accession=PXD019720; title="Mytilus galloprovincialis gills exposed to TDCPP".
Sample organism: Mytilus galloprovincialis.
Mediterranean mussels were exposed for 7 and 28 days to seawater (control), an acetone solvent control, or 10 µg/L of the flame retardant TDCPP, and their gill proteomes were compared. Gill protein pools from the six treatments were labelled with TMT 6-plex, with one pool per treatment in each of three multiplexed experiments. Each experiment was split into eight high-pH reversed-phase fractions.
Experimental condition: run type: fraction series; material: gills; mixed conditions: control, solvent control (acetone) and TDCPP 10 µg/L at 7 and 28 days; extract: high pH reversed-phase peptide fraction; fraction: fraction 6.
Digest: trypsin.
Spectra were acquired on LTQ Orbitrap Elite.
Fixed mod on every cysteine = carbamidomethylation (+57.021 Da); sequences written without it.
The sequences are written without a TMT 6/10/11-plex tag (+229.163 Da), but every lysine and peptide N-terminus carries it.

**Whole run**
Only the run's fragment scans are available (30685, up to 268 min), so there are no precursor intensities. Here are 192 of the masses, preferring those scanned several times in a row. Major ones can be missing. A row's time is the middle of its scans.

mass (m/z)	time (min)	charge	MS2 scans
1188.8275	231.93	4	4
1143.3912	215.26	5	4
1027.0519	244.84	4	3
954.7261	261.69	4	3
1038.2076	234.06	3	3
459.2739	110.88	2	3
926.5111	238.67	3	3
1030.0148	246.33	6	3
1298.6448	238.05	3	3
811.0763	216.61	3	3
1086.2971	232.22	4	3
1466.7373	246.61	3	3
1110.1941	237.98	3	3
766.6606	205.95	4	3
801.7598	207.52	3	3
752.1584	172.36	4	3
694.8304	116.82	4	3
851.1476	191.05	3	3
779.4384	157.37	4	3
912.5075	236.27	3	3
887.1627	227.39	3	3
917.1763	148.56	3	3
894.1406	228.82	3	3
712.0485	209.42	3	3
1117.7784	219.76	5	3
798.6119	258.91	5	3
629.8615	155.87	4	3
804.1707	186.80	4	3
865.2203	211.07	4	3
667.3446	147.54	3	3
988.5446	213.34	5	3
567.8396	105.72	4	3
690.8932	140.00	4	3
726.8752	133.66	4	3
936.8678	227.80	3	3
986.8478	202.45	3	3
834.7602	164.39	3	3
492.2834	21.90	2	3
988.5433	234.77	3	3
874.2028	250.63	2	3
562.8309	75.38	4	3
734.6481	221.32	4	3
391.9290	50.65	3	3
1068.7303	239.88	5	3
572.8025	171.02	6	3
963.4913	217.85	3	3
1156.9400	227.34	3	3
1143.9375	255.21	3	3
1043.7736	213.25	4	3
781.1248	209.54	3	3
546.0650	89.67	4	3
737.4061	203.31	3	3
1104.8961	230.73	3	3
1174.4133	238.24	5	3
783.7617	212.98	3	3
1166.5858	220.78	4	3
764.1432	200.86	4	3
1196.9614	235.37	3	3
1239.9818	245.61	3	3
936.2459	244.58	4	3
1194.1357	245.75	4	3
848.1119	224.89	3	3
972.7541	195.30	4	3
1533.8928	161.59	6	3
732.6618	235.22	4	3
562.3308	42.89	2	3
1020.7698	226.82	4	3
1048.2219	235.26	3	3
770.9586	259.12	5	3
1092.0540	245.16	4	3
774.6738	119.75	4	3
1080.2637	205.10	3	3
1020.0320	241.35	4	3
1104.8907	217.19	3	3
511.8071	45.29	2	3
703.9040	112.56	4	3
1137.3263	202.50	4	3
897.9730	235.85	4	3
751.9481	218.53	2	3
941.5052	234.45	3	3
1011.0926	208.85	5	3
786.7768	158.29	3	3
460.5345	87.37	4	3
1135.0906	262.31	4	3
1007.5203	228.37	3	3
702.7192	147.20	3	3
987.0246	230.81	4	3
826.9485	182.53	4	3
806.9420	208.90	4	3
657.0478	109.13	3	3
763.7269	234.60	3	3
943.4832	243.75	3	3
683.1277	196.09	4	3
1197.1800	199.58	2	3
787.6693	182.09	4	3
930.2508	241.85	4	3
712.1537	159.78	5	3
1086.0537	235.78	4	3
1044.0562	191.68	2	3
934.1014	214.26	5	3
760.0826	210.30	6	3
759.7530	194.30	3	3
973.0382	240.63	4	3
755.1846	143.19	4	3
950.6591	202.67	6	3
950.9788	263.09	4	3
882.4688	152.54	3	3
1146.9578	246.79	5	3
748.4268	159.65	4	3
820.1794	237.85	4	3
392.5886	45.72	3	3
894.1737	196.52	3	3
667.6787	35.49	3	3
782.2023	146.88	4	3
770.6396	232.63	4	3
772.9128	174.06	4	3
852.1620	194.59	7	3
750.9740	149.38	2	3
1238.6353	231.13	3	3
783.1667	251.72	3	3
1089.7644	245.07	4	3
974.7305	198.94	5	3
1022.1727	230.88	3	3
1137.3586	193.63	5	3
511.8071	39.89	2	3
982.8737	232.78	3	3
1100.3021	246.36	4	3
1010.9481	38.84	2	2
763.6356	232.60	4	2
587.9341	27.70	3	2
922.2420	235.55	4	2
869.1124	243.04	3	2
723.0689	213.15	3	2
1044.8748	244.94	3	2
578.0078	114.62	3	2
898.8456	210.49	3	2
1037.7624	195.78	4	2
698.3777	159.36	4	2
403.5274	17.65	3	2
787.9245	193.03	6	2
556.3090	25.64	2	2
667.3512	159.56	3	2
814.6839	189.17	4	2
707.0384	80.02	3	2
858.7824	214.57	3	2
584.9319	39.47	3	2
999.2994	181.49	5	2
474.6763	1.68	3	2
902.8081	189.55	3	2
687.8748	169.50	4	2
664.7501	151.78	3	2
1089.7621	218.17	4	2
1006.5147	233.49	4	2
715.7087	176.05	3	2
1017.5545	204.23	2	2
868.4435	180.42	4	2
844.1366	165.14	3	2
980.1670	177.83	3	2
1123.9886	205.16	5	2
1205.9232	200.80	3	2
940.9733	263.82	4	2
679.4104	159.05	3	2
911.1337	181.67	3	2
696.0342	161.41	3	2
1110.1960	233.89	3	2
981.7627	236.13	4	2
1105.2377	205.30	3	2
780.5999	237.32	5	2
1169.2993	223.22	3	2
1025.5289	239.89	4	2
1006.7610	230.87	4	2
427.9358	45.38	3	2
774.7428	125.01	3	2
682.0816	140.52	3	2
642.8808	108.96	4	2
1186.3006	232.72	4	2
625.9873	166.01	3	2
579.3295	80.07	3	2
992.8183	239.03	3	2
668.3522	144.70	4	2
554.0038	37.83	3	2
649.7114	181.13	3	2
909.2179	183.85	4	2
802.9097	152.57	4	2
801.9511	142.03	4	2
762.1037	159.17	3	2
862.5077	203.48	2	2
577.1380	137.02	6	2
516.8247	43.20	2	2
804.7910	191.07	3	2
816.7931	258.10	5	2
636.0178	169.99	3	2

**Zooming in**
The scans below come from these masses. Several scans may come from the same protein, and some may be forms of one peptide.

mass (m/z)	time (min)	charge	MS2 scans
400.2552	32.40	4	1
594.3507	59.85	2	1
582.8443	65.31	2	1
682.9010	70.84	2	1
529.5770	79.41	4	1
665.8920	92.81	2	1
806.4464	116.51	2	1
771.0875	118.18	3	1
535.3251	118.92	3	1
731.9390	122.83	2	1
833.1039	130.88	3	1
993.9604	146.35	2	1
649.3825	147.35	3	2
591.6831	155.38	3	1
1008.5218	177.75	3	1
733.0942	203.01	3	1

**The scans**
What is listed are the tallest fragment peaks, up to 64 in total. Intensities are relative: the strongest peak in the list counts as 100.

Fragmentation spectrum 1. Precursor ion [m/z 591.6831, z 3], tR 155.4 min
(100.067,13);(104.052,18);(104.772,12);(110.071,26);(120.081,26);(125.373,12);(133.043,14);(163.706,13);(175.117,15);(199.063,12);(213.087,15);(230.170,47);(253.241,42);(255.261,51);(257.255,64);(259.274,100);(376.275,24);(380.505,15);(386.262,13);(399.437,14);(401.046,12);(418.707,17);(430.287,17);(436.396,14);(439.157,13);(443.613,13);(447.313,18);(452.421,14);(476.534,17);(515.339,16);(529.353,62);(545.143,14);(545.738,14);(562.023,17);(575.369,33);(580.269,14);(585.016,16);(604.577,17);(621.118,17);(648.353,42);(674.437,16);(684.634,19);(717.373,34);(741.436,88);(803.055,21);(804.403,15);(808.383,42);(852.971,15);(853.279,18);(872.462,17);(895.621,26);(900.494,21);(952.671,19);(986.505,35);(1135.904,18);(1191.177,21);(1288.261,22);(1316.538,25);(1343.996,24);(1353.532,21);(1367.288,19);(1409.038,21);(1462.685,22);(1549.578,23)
Candidate: SLVPDMNLVQAK
Chance of being right: 99%
Source protein: Large ribosomal subunit protein bL12m (MGAL_10B083196, A0A8B6DAJ6)
Annotation:
| m/z | ion |
|---|---|
| 376.275 | y1 |
| 447.313 | y2 |
| 575.369 | y3 |
| 674.437 | y4 |
| 430.287 | b2 |
| 529.353 | b3 |
| 741.436 | b5 |
| 872.462 | b6 |
| 986.505 | b7 |
| 104.052 | imm(M) |
| 230.170 | intact tag |

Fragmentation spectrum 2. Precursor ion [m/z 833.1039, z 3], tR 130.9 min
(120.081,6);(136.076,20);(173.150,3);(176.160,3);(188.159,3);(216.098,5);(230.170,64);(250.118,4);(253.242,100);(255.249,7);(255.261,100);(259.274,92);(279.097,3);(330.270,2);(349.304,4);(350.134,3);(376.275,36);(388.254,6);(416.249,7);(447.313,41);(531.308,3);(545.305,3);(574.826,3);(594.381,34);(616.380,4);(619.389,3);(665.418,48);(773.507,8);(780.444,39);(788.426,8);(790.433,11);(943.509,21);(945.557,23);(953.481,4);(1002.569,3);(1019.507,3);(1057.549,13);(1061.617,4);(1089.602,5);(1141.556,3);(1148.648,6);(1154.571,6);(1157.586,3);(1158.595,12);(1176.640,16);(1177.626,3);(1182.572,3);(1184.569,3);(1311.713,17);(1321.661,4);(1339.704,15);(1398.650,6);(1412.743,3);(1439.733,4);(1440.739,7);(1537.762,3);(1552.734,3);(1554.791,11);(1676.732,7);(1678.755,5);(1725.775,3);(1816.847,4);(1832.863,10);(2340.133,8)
Candidate: WKGDGSSYTNYDAFAK
Chance of being right: 99%
Source protein: Uncharacterized protein (MGAL_10B091240, A0A8B6BMA1)
Annotation:
| m/z | ion |
|---|---|
| 376.275 | y1 |
| 447.313 | y2 |
| 594.381 | y3 |
| 665.418 | y4 |
| 780.444 | y5 |
| 943.509 | y6 |
| 1057.549 | y7 |
| 1158.595 | y8 |
| 1321.661 | y9 |
| 1552.734 | y12 |
| 416.249 | b1 |
| 773.507 | b2 |
| 945.557 | b4 |
| 1002.569 | b5 |
| 1089.602 | b6 |
| 545.305 | b6++ |
| 1176.640 | b7 |
| 1339.704 | b8 |
| 1440.739 | b9 |
| 1554.791 | b10 |
| 1537.762 | b10-NH3 |
| 388.254 | a1 |
| 1061.617 | a6 |
| 1148.648 | a7 |
| 1311.713 | a8 |
| 216.098 | internal TN |
| 279.097 | internal YD |
| 350.134 | internal YDA |
| 120.081 | imm(F) |
| 136.076 | imm(Y) |
| 230.170 | intact tag |

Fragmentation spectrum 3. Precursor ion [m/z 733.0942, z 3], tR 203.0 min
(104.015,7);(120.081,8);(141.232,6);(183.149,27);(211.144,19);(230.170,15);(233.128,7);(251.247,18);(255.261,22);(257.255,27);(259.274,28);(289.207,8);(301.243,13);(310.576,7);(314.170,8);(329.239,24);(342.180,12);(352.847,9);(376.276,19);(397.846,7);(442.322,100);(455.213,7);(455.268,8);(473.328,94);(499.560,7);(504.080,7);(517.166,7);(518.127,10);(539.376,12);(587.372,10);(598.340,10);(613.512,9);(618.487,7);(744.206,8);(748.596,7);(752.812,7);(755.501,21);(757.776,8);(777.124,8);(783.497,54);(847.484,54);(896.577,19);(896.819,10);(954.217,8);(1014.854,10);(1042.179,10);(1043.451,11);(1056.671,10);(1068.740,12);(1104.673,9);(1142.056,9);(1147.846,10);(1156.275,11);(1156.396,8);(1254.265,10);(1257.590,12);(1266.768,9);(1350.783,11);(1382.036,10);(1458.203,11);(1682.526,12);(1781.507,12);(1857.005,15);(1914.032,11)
Candidate: VLPPFIPIEDPYNPK
Chance of being right: 99%
Source protein: Laminin, beta 1 (MGAL_10B068290, A0A8B6D042)
Annotation:
| m/z | ion |
|---|---|
| 376.276 | y1 |
| 473.328 | y2 |
| 587.372 | y3 |
| 847.484 | y5 |
| 329.239 | b1 |
| 442.322 | b2 |
| 539.376 | b3 |
| 783.497 | b5 |
| 896.577 | b6 |
| 1350.783 | b10 |
| 301.243 | a1 |
| 755.501 | a5 |
| 183.149 | internal LP-CO |
| 211.144 | internal LP |
| 342.180 | internal PPF |
| 455.213 | internal PIED |
| 455.268 | internal LPPF |
| 120.081 | imm(F) |
| 230.170 | intact tag |

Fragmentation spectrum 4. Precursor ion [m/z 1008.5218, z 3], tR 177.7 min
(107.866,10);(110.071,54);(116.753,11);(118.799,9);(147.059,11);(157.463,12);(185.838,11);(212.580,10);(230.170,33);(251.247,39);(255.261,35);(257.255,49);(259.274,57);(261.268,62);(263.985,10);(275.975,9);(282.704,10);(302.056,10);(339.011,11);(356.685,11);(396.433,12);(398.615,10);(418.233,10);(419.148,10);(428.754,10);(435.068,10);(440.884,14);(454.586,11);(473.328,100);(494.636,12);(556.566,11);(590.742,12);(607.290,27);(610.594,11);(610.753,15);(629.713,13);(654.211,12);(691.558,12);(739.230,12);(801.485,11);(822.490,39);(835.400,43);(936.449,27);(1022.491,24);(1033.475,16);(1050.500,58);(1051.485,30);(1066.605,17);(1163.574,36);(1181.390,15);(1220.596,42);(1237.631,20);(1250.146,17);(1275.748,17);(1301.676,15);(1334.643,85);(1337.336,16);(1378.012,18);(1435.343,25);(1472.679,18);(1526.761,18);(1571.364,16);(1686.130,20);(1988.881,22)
Candidate: FDDVETNIGNHYNPLSGVFTTPK
Chance of being right: 90%
Source protein: Putative C1q domain containing protein MgC1q17 (MgC1q17, F0V454)
Annotation:
| m/z | ion |
|---|---|
| 473.328 | y2 |
| 822.490 | y5 |
| 1275.748 | y10 |
| 607.290 | b3 |
| 835.400 | b5 |
| 936.449 | b6 |
| 1050.500 | b7 |
| 1163.574 | b8 |
| 1220.596 | b9 |
| 1334.643 | b10 |
| 1022.491 | a7 |
| 110.071 | imm(H) |
| 230.170 | intact tag |

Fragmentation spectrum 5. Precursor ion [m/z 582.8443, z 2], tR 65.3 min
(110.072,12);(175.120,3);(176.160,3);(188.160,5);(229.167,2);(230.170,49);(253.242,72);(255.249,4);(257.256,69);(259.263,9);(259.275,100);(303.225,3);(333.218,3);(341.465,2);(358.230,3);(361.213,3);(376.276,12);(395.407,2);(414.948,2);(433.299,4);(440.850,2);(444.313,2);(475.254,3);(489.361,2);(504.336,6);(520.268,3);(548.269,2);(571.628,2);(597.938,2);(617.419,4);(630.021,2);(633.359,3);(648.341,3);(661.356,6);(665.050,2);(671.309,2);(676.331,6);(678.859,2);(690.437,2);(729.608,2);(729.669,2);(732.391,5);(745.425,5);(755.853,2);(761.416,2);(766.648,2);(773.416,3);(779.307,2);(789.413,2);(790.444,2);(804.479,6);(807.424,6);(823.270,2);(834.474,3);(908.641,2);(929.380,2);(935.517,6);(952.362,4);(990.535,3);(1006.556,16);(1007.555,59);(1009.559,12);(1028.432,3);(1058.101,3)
Candidate: TCGLAGK
Chance of being right: 90%
Source protein: Prostaglandin-H2 D-isomerase / glutathione transferase (MGAL_10B019345, A0A8B6GEG5)
Annotation:
| m/z | ion |
|---|---|
| 376.276 | y1 |
| 433.299 | y2 |
| 504.336 | y3 |
| 617.419 | y4 |
| 834.474 | y6 |
| 548.269 | b3 |
| 661.356 | b4 |
| 732.391 | b5 |
| 789.413 | b6 |
| 303.225 | a1 |
| 633.359 | a4 |
| 761.416 | a6 |
| 230.170 | intact tag |

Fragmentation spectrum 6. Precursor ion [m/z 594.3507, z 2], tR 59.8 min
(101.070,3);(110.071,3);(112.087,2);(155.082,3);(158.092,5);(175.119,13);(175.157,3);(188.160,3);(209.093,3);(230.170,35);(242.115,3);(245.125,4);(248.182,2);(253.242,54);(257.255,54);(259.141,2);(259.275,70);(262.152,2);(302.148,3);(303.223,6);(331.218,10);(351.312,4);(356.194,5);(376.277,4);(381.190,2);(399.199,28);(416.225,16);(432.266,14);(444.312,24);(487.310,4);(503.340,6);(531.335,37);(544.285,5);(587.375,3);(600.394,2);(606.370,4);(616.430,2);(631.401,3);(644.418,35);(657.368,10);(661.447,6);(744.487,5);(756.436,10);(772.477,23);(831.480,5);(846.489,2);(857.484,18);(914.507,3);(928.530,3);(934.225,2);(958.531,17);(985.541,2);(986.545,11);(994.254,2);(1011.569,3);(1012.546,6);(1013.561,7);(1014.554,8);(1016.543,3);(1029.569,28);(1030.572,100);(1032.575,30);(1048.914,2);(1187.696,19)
Candidate: TTVLQPGSR
Chance of being right: 99%
Source protein: Laminin, beta 1 (MGAL_10B068290, A0A8B6D042)
Annotation:
| m/z | ion |
|---|---|
| 175.119 | y1 |
| 262.152 | y2 |
| 416.225 | y4 |
| 544.285 | y5 |
| 657.368 | y6 |
| 756.436 | y7 |
| 857.484 | y8 |
| 331.218 | b1 |
| 432.266 | b2 |
| 531.335 | b3 |
| 644.418 | b4 |
| 772.477 | b5 |
| 158.092 | y1-NH3 |
| 245.125 | y2-NH3 |
| 302.148 | y3-NH3 |
| 399.199 | y4-NH3 |
| 303.223 | a1 |
| 503.340 | a3 |
| 744.487 | a5 |
| 1187.696 | precursor |
| 242.115 | internal PGS |
| 101.070 | imm(Q) |
| 112.087 | imm(R-NH3) |
| 230.170 | intact tag |

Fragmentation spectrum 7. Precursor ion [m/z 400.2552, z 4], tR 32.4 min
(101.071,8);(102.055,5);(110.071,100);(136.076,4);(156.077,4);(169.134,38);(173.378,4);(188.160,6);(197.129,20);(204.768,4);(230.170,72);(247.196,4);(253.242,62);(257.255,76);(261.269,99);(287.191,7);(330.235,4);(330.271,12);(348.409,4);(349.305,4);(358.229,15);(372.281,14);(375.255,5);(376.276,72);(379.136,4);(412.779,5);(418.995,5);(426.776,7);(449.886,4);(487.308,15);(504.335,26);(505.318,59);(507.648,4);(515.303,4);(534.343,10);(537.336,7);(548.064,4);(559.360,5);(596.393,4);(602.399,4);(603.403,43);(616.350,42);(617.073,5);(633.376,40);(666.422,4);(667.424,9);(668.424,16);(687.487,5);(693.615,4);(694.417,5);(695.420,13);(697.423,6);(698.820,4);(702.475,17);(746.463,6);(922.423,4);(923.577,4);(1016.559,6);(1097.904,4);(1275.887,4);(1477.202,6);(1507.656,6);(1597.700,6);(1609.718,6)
Candidate: QKHLQEK
Chance of being right: 90%
Source protein: Stromal membrane-associated protein (MGAL_10B069928, A0A8B6GB04)
Annotation:
| m/z | ion |
|---|---|
| 376.276 | y1 |
| 505.318 | y2 |
| 633.376 | y3 |
| 746.463 | y4 |
| 358.229 | b1 |
| 426.776 | b3++ |
| 487.308 | y2-H2O |
| 616.350 | y3-NH3 |
| 330.235 | a1 |
| 687.487 | a2 |
| 101.071 | imm(Q) |
| 102.055 | imm(E) |
| 110.071 | imm(H) |
| 230.170 | intact tag |

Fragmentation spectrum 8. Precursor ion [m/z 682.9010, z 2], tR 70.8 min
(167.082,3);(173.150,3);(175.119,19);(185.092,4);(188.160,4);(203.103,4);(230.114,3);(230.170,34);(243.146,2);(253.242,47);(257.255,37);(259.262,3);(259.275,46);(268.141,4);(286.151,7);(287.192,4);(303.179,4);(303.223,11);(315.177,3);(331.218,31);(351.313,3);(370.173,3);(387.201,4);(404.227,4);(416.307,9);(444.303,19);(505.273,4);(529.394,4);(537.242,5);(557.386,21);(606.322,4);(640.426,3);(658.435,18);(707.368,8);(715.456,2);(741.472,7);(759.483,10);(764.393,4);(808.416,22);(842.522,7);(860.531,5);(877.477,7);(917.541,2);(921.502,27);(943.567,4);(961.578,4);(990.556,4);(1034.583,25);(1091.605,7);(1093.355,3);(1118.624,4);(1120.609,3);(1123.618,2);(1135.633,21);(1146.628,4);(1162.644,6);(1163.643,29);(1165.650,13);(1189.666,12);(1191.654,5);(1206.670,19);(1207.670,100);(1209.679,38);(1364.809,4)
Candidate: TIITTTTTQR
Chance of being right: 99%
Source protein: Lamin B (MGAL_10B030651, A0A8B6EC67)
Annotation:
| m/z | ion |
|---|---|
| 175.119 | y1 |
| 303.179 | y2 |
| 404.227 | y3 |
| 505.273 | y4 |
| 606.322 | y5 |
| 707.368 | y6 |
| 808.416 | y7 |
| 921.502 | y8 |
| 1034.583 | y9 |
| 331.218 | b1 |
| 444.303 | b2 |
| 557.386 | b3 |
| 658.435 | b4 |
| 759.483 | b5 |
| 860.531 | b6 |
| 961.578 | b7 |
| 286.151 | y2-NH3 |
| 387.201 | y3-NH3 |
| 640.426 | b4-H2O |
| 741.472 | b5-H2O |
| 842.522 | b6-H2O |
| 943.567 | b7-H2O |
| 303.223 | a1 |
| 416.307 | a2 |
| 529.394 | a3 |
| 230.170 | intact tag |

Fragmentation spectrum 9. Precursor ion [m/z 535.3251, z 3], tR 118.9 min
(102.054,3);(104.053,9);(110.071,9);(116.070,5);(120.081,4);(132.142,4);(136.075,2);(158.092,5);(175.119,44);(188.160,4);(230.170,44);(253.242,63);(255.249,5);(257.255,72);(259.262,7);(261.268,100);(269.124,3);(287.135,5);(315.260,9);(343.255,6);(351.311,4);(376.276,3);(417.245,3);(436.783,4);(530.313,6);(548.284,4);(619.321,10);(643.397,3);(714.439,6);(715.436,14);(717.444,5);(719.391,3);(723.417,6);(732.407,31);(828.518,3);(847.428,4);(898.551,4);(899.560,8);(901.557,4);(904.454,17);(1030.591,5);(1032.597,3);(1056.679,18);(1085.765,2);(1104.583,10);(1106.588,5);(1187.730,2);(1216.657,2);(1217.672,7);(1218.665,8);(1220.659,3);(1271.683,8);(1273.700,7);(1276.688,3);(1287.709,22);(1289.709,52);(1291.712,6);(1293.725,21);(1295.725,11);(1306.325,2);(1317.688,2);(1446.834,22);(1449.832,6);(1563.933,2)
Candidate: IKGDIAMLER
Chance of being right: 99%
Source protein: Lamin B (MGAL_10B030651, A0A8B6EC67)
Annotation:
| m/z | ion |
|---|---|
| 175.119 | y1 |
| 417.245 | y3 |
| 548.284 | y4 |
| 619.321 | y5 |
| 732.407 | y6 |
| 847.428 | y7 |
| 904.454 | y8 |
| 343.255 | b1 |
| 436.783 | b4++ |
| 1056.679 | b6 |
| 1187.730 | b7 |
| 715.436 | b9++ |
| 158.092 | y1-NH3 |
| 287.135 | y2-NH3 |
| 315.260 | a1 |
| 530.313 | internal KGD |
| 643.397 | internal KGDI |
| 102.054 | imm(E) |
| 104.053 | imm(M) |
| 230.170 | intact tag |

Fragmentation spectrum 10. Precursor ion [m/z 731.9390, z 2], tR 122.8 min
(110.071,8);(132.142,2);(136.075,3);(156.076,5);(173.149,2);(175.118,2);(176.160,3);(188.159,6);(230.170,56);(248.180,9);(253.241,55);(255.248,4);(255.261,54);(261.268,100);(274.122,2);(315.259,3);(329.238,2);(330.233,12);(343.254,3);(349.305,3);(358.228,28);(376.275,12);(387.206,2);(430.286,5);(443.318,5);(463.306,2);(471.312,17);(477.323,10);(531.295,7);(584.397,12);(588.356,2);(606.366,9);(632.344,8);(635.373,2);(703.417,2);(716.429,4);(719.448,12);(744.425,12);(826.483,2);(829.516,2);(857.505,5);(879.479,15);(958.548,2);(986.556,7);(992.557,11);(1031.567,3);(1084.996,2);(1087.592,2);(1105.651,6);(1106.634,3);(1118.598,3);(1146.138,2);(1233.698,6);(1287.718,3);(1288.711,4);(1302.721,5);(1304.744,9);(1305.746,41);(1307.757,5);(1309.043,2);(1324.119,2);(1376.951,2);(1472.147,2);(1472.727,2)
Candidate: QILCLETK
Chance of being right: 98%
Source protein: Striatin 1/3/4 (MGAL_10B040147, A0A8B6GH05)
Annotation:
| m/z | ion |
|---|---|
| 376.275 | y1 |
| 477.323 | y2 |
| 606.366 | y3 |
| 719.448 | y4 |
| 879.479 | y5 |
| 992.557 | y6 |
| 1105.651 | y7 |
| 358.228 | b1 |
| 471.312 | b2 |
| 584.397 | b3 |
| 744.425 | b4 |
| 857.505 | b5 |
| 986.556 | b6 |
| 1087.592 | b7 |
| 588.356 | y3-H2O |
| 330.233 | a1 |
| 443.318 | a2 |
| 716.429 | a4 |
| 829.516 | a5 |
| 387.206 | internal ILC |
| 230.170 | intact tag |

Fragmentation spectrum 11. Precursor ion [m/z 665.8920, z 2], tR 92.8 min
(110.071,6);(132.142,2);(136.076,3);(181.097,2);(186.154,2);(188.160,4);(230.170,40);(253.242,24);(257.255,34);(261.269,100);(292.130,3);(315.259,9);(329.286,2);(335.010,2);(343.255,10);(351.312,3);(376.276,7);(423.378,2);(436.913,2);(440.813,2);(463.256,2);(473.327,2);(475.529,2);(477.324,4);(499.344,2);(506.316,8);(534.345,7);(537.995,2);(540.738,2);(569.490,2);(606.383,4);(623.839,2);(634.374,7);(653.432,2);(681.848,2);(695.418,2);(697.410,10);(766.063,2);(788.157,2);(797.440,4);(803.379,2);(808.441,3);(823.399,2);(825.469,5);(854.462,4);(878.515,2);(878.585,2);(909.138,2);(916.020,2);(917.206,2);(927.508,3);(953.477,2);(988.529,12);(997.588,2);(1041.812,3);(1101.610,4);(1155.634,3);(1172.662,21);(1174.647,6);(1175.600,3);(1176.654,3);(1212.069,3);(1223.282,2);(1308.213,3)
Candidate: IYQYGTK
Chance of being right: 99%
Source protein: C-src tyrosine kinase (MGAL_10B008451, A0A8B6ELE9)
Annotation:
| m/z | ion |
|---|---|
| 376.276 | y1 |
| 477.324 | y2 |
| 534.345 | y3 |
| 697.410 | y4 |
| 825.469 | y5 |
| 988.529 | y6 |
| 343.255 | b1 |
| 506.316 | b2 |
| 634.374 | b3 |
| 797.440 | b4 |
| 854.462 | b5 |
| 808.441 | y5-NH3 |
| 315.259 | a1 |
| 606.383 | a3 |
| 136.076 | imm(Y) |
| 230.170 | intact tag |

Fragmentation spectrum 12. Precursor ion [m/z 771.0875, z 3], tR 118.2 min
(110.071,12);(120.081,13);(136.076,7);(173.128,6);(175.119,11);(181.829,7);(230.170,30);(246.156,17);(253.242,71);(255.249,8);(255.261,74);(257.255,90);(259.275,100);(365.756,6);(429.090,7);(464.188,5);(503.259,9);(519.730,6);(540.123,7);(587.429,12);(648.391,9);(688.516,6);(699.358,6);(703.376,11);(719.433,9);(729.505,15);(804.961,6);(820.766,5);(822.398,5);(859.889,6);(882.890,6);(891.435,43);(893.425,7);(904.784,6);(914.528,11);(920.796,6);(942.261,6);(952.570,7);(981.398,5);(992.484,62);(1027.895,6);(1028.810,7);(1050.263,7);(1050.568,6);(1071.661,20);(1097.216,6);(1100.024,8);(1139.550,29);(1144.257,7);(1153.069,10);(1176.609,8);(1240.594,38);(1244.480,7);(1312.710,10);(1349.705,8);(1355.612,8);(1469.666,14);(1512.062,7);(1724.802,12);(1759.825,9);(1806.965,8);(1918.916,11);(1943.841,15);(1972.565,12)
Candidate: KAAINDTFTGMSIQEAR
Chance of being right: 99%
Source protein: Mitochondrial import inner membrane translocase subunit TIM16 (MGAL_10B064339, A0A8B6DLJ7)
Annotation:
| m/z | ion |
|---|---|
| 175.119 | y1 |
| 246.156 | y2 |
| 503.259 | y4 |
| 703.376 | y6 |
| 891.435 | y8 |
| 992.484 | y9 |
| 1139.550 | y10 |
| 1240.594 | y11 |
| 1355.612 | y12 |
| 1469.666 | y13 |
| 1724.802 | y16 |
| 587.429 | b1 |
| 729.505 | b3 |
| 1071.661 | b6 |
| 120.081 | imm(F) |
| 230.170 | intact tag |

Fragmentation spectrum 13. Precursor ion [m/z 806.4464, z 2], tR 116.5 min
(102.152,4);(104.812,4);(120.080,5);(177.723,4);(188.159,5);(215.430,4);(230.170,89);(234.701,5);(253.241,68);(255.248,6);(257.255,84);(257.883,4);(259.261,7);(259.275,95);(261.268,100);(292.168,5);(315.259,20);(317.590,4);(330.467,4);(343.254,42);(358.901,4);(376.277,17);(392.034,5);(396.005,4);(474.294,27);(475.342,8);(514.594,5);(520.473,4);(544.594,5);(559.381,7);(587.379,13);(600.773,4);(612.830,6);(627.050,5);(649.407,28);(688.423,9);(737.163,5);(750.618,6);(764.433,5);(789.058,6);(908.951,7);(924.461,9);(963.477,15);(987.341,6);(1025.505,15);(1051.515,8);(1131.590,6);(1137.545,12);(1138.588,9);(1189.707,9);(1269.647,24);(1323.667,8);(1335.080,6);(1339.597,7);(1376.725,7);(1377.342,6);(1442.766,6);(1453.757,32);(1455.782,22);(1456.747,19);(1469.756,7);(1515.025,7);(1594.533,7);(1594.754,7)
Candidate: IMITCDSSVK
Chance of being right: 99%
Source protein: Cation-dependent mannose-6-phosphate receptor (MGAL_10B038450, A0A8B6EQS7)
Annotation:
| m/z | ion |
|---|---|
| 376.277 | y1 |
| 475.342 | y2 |
| 649.407 | y4 |
| 764.433 | y5 |
| 924.461 | y6 |
| 1025.505 | y7 |
| 1138.588 | y8 |
| 1269.647 | y9 |
| 343.254 | b1 |
| 474.294 | b2 |
| 587.379 | b3 |
| 688.423 | b4 |
| 963.477 | b6 |
| 1137.545 | b8 |
| 315.259 | a1 |
| 559.381 | a3 |
| 230.170 | intact tag |

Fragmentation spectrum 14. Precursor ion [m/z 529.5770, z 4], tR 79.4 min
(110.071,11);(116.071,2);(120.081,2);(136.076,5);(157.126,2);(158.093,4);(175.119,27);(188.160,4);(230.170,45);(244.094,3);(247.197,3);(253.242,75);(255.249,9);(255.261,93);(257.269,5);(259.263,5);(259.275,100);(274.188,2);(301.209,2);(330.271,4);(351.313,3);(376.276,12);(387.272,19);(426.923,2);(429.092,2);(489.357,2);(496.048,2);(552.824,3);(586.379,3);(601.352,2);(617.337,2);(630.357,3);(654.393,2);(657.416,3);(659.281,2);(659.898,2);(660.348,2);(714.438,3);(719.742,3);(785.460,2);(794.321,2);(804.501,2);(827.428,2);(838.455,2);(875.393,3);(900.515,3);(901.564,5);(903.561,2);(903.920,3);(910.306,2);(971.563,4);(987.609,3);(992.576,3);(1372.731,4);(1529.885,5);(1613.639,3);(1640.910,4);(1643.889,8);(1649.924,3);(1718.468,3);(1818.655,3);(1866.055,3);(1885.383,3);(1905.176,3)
Candidate: KGQENLKQDLVR
Chance of being right: 90%
Source protein: Striatin 1/3/4 (MGAL_10B040147, A0A8B6GH05)
Annotation:
| m/z | ion |
|---|---|
| 175.119 | y1 |
| 274.188 | y2 |
| 387.272 | y3 |
| 630.357 | y5 |
| 987.609 | y6 |
| 158.093 | y1-NH3 |
| 230.170 | intact tag |

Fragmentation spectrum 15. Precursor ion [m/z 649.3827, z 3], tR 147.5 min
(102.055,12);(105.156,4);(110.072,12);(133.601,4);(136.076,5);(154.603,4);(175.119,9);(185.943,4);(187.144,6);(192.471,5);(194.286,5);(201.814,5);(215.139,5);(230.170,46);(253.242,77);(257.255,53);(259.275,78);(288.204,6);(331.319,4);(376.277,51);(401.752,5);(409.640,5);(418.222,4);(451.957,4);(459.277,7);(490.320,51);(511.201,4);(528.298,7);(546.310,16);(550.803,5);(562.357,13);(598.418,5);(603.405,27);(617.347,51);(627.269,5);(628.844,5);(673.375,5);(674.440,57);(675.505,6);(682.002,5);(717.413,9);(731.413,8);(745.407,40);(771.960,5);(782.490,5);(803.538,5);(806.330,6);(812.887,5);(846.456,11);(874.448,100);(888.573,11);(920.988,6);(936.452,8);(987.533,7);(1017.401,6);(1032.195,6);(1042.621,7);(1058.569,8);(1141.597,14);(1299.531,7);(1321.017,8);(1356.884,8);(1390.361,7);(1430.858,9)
Candidate: GATSAQELATIAINK
Chance of being right: 99%
Source protein: Laminin, beta 1 (MGAL_10B068290, A0A8B6D042)
Annotation:
| m/z | ion |
|---|---|
| 376.277 | y1 |
| 490.320 | y2 |
| 603.405 | y3 |
| 674.440 | y4 |
| 888.573 | y6 |
| 459.277 | b3 |
| 546.310 | b4 |
| 617.347 | b5 |
| 745.407 | b6 |
| 874.448 | b7 |
| 987.533 | b8 |
| 1058.569 | b9 |
| 528.298 | b4-H2O |
| 1141.597 | b10-H2O |
| 717.413 | a6 |
| 846.456 | a7 |
| 187.144 | internal TI-CO |
| 215.139 | internal TI |
| 102.055 | imm(E) |
| 230.170 | intact tag |

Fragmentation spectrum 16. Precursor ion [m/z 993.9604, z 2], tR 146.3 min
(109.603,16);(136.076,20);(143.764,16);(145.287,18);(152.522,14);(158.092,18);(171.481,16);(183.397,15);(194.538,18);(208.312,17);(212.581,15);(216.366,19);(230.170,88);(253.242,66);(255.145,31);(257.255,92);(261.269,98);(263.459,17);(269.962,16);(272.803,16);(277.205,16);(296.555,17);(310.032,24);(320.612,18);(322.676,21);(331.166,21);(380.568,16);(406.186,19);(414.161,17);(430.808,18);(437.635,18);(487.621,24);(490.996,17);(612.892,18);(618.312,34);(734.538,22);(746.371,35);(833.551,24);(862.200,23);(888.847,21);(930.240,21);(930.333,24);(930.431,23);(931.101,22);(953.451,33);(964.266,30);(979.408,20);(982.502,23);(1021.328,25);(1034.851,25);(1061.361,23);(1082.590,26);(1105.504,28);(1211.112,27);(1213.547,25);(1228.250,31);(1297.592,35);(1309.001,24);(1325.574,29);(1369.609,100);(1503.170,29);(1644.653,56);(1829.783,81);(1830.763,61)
Candidate: ICDQCQAGYWGFPR
Chance of being right: 90%
Source protein: Laminin, beta 1 (MGAL_10B068290, A0A8B6D042)
Annotation:
| m/z | ion |
|---|---|
| 953.451 | y8 |
| 1369.609 | y11 |
| 1644.653 | y13 |
| 618.312 | b3 |
| 746.371 | b4 |
| 1105.504 | b7 |
| 1325.574 | b9 |
| 158.092 | y1-NH3 |
| 255.145 | y2-NH3 |
| 1297.592 | a9 |
| 136.076 | imm(Y) |
| 230.170 | intact tag |

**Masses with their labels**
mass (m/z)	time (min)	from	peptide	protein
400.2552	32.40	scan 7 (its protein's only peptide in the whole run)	QKHLQEK	Stromal membrane-associated protein (A0A8B6GB04) (rests on one peptide)
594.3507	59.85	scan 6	TTVLQPGSR	Laminin, beta 1 (A0A8B6D042)
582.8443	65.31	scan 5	TCGLAGK	Prostaglandin-H2 D-isomerase / glutathione transferase (A0A8B6GEG5)
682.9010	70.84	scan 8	TIITTTTTQR	Lamin B (A0A8B6EC67)
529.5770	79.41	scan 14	KGQENLKQDLVR	Striatin 1/3/4 (A0A8B6GH05)
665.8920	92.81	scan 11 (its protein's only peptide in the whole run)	IYQYGTK	C-src tyrosine kinase (A0A8B6ELE9) (rests on one peptide)
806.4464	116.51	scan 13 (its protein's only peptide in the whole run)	IMITCDSSVK	Cation-dependent mannose-6-phosphate receptor (A0A8B6EQS7) (rests on one peptide)
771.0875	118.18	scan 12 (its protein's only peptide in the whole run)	KAAINDTFTGMSIQEAR	Mitochondrial import inner membrane translocase subunit TIM16 (A0A8B6DLJ7) (rests on one peptide)
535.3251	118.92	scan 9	IKGDIAMLER	Lamin B (A0A8B6EC67)
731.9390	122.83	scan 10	QILCLETK	Striatin 1/3/4 (A0A8B6GH05)
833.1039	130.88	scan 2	WKGDGSSYTNYDAFAK	Uncharacterized protein (A0A8B6BMA1)
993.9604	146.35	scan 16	ICDQCQAGYWGFPR	Laminin, beta 1 (A0A8B6D042)
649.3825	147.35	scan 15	GATSAQELATIAINK	Laminin, beta 1 (A0A8B6D042)
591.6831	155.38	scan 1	SLVPDMNLVQAK	Large ribosomal subunit protein bL12m (A0A8B6DAJ6)
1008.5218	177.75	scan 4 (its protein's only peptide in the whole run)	FDDVETNIGNHYNPLSGVFTTPK	MgC1q17 (rests on one peptide)
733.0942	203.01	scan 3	VLPPFIPIEDPYNPK	Laminin, beta 1 (A0A8B6D042)

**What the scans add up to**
- Scans 3, 6, 15 and 16: 4 peptides of Laminin, beta 1 (MGAL_10B068290, A0A8B6D042). These scans cover residues 203-217, 648-656, 838-851 and 1576-1590 of its 1761 residues.
- Scans 8 and 9: 2 peptides of Lamin B (MGAL_10B030651, A0A8B6EC67). These scans cover residues 12-21 and 184-193 of its 806 residues.
- Scans 10 and 14: 2 peptides of Striatin 1/3/4 (MGAL_10B040147, A0A8B6GH05). These scans cover residues 79-90 and 662-669 of its 793 residues.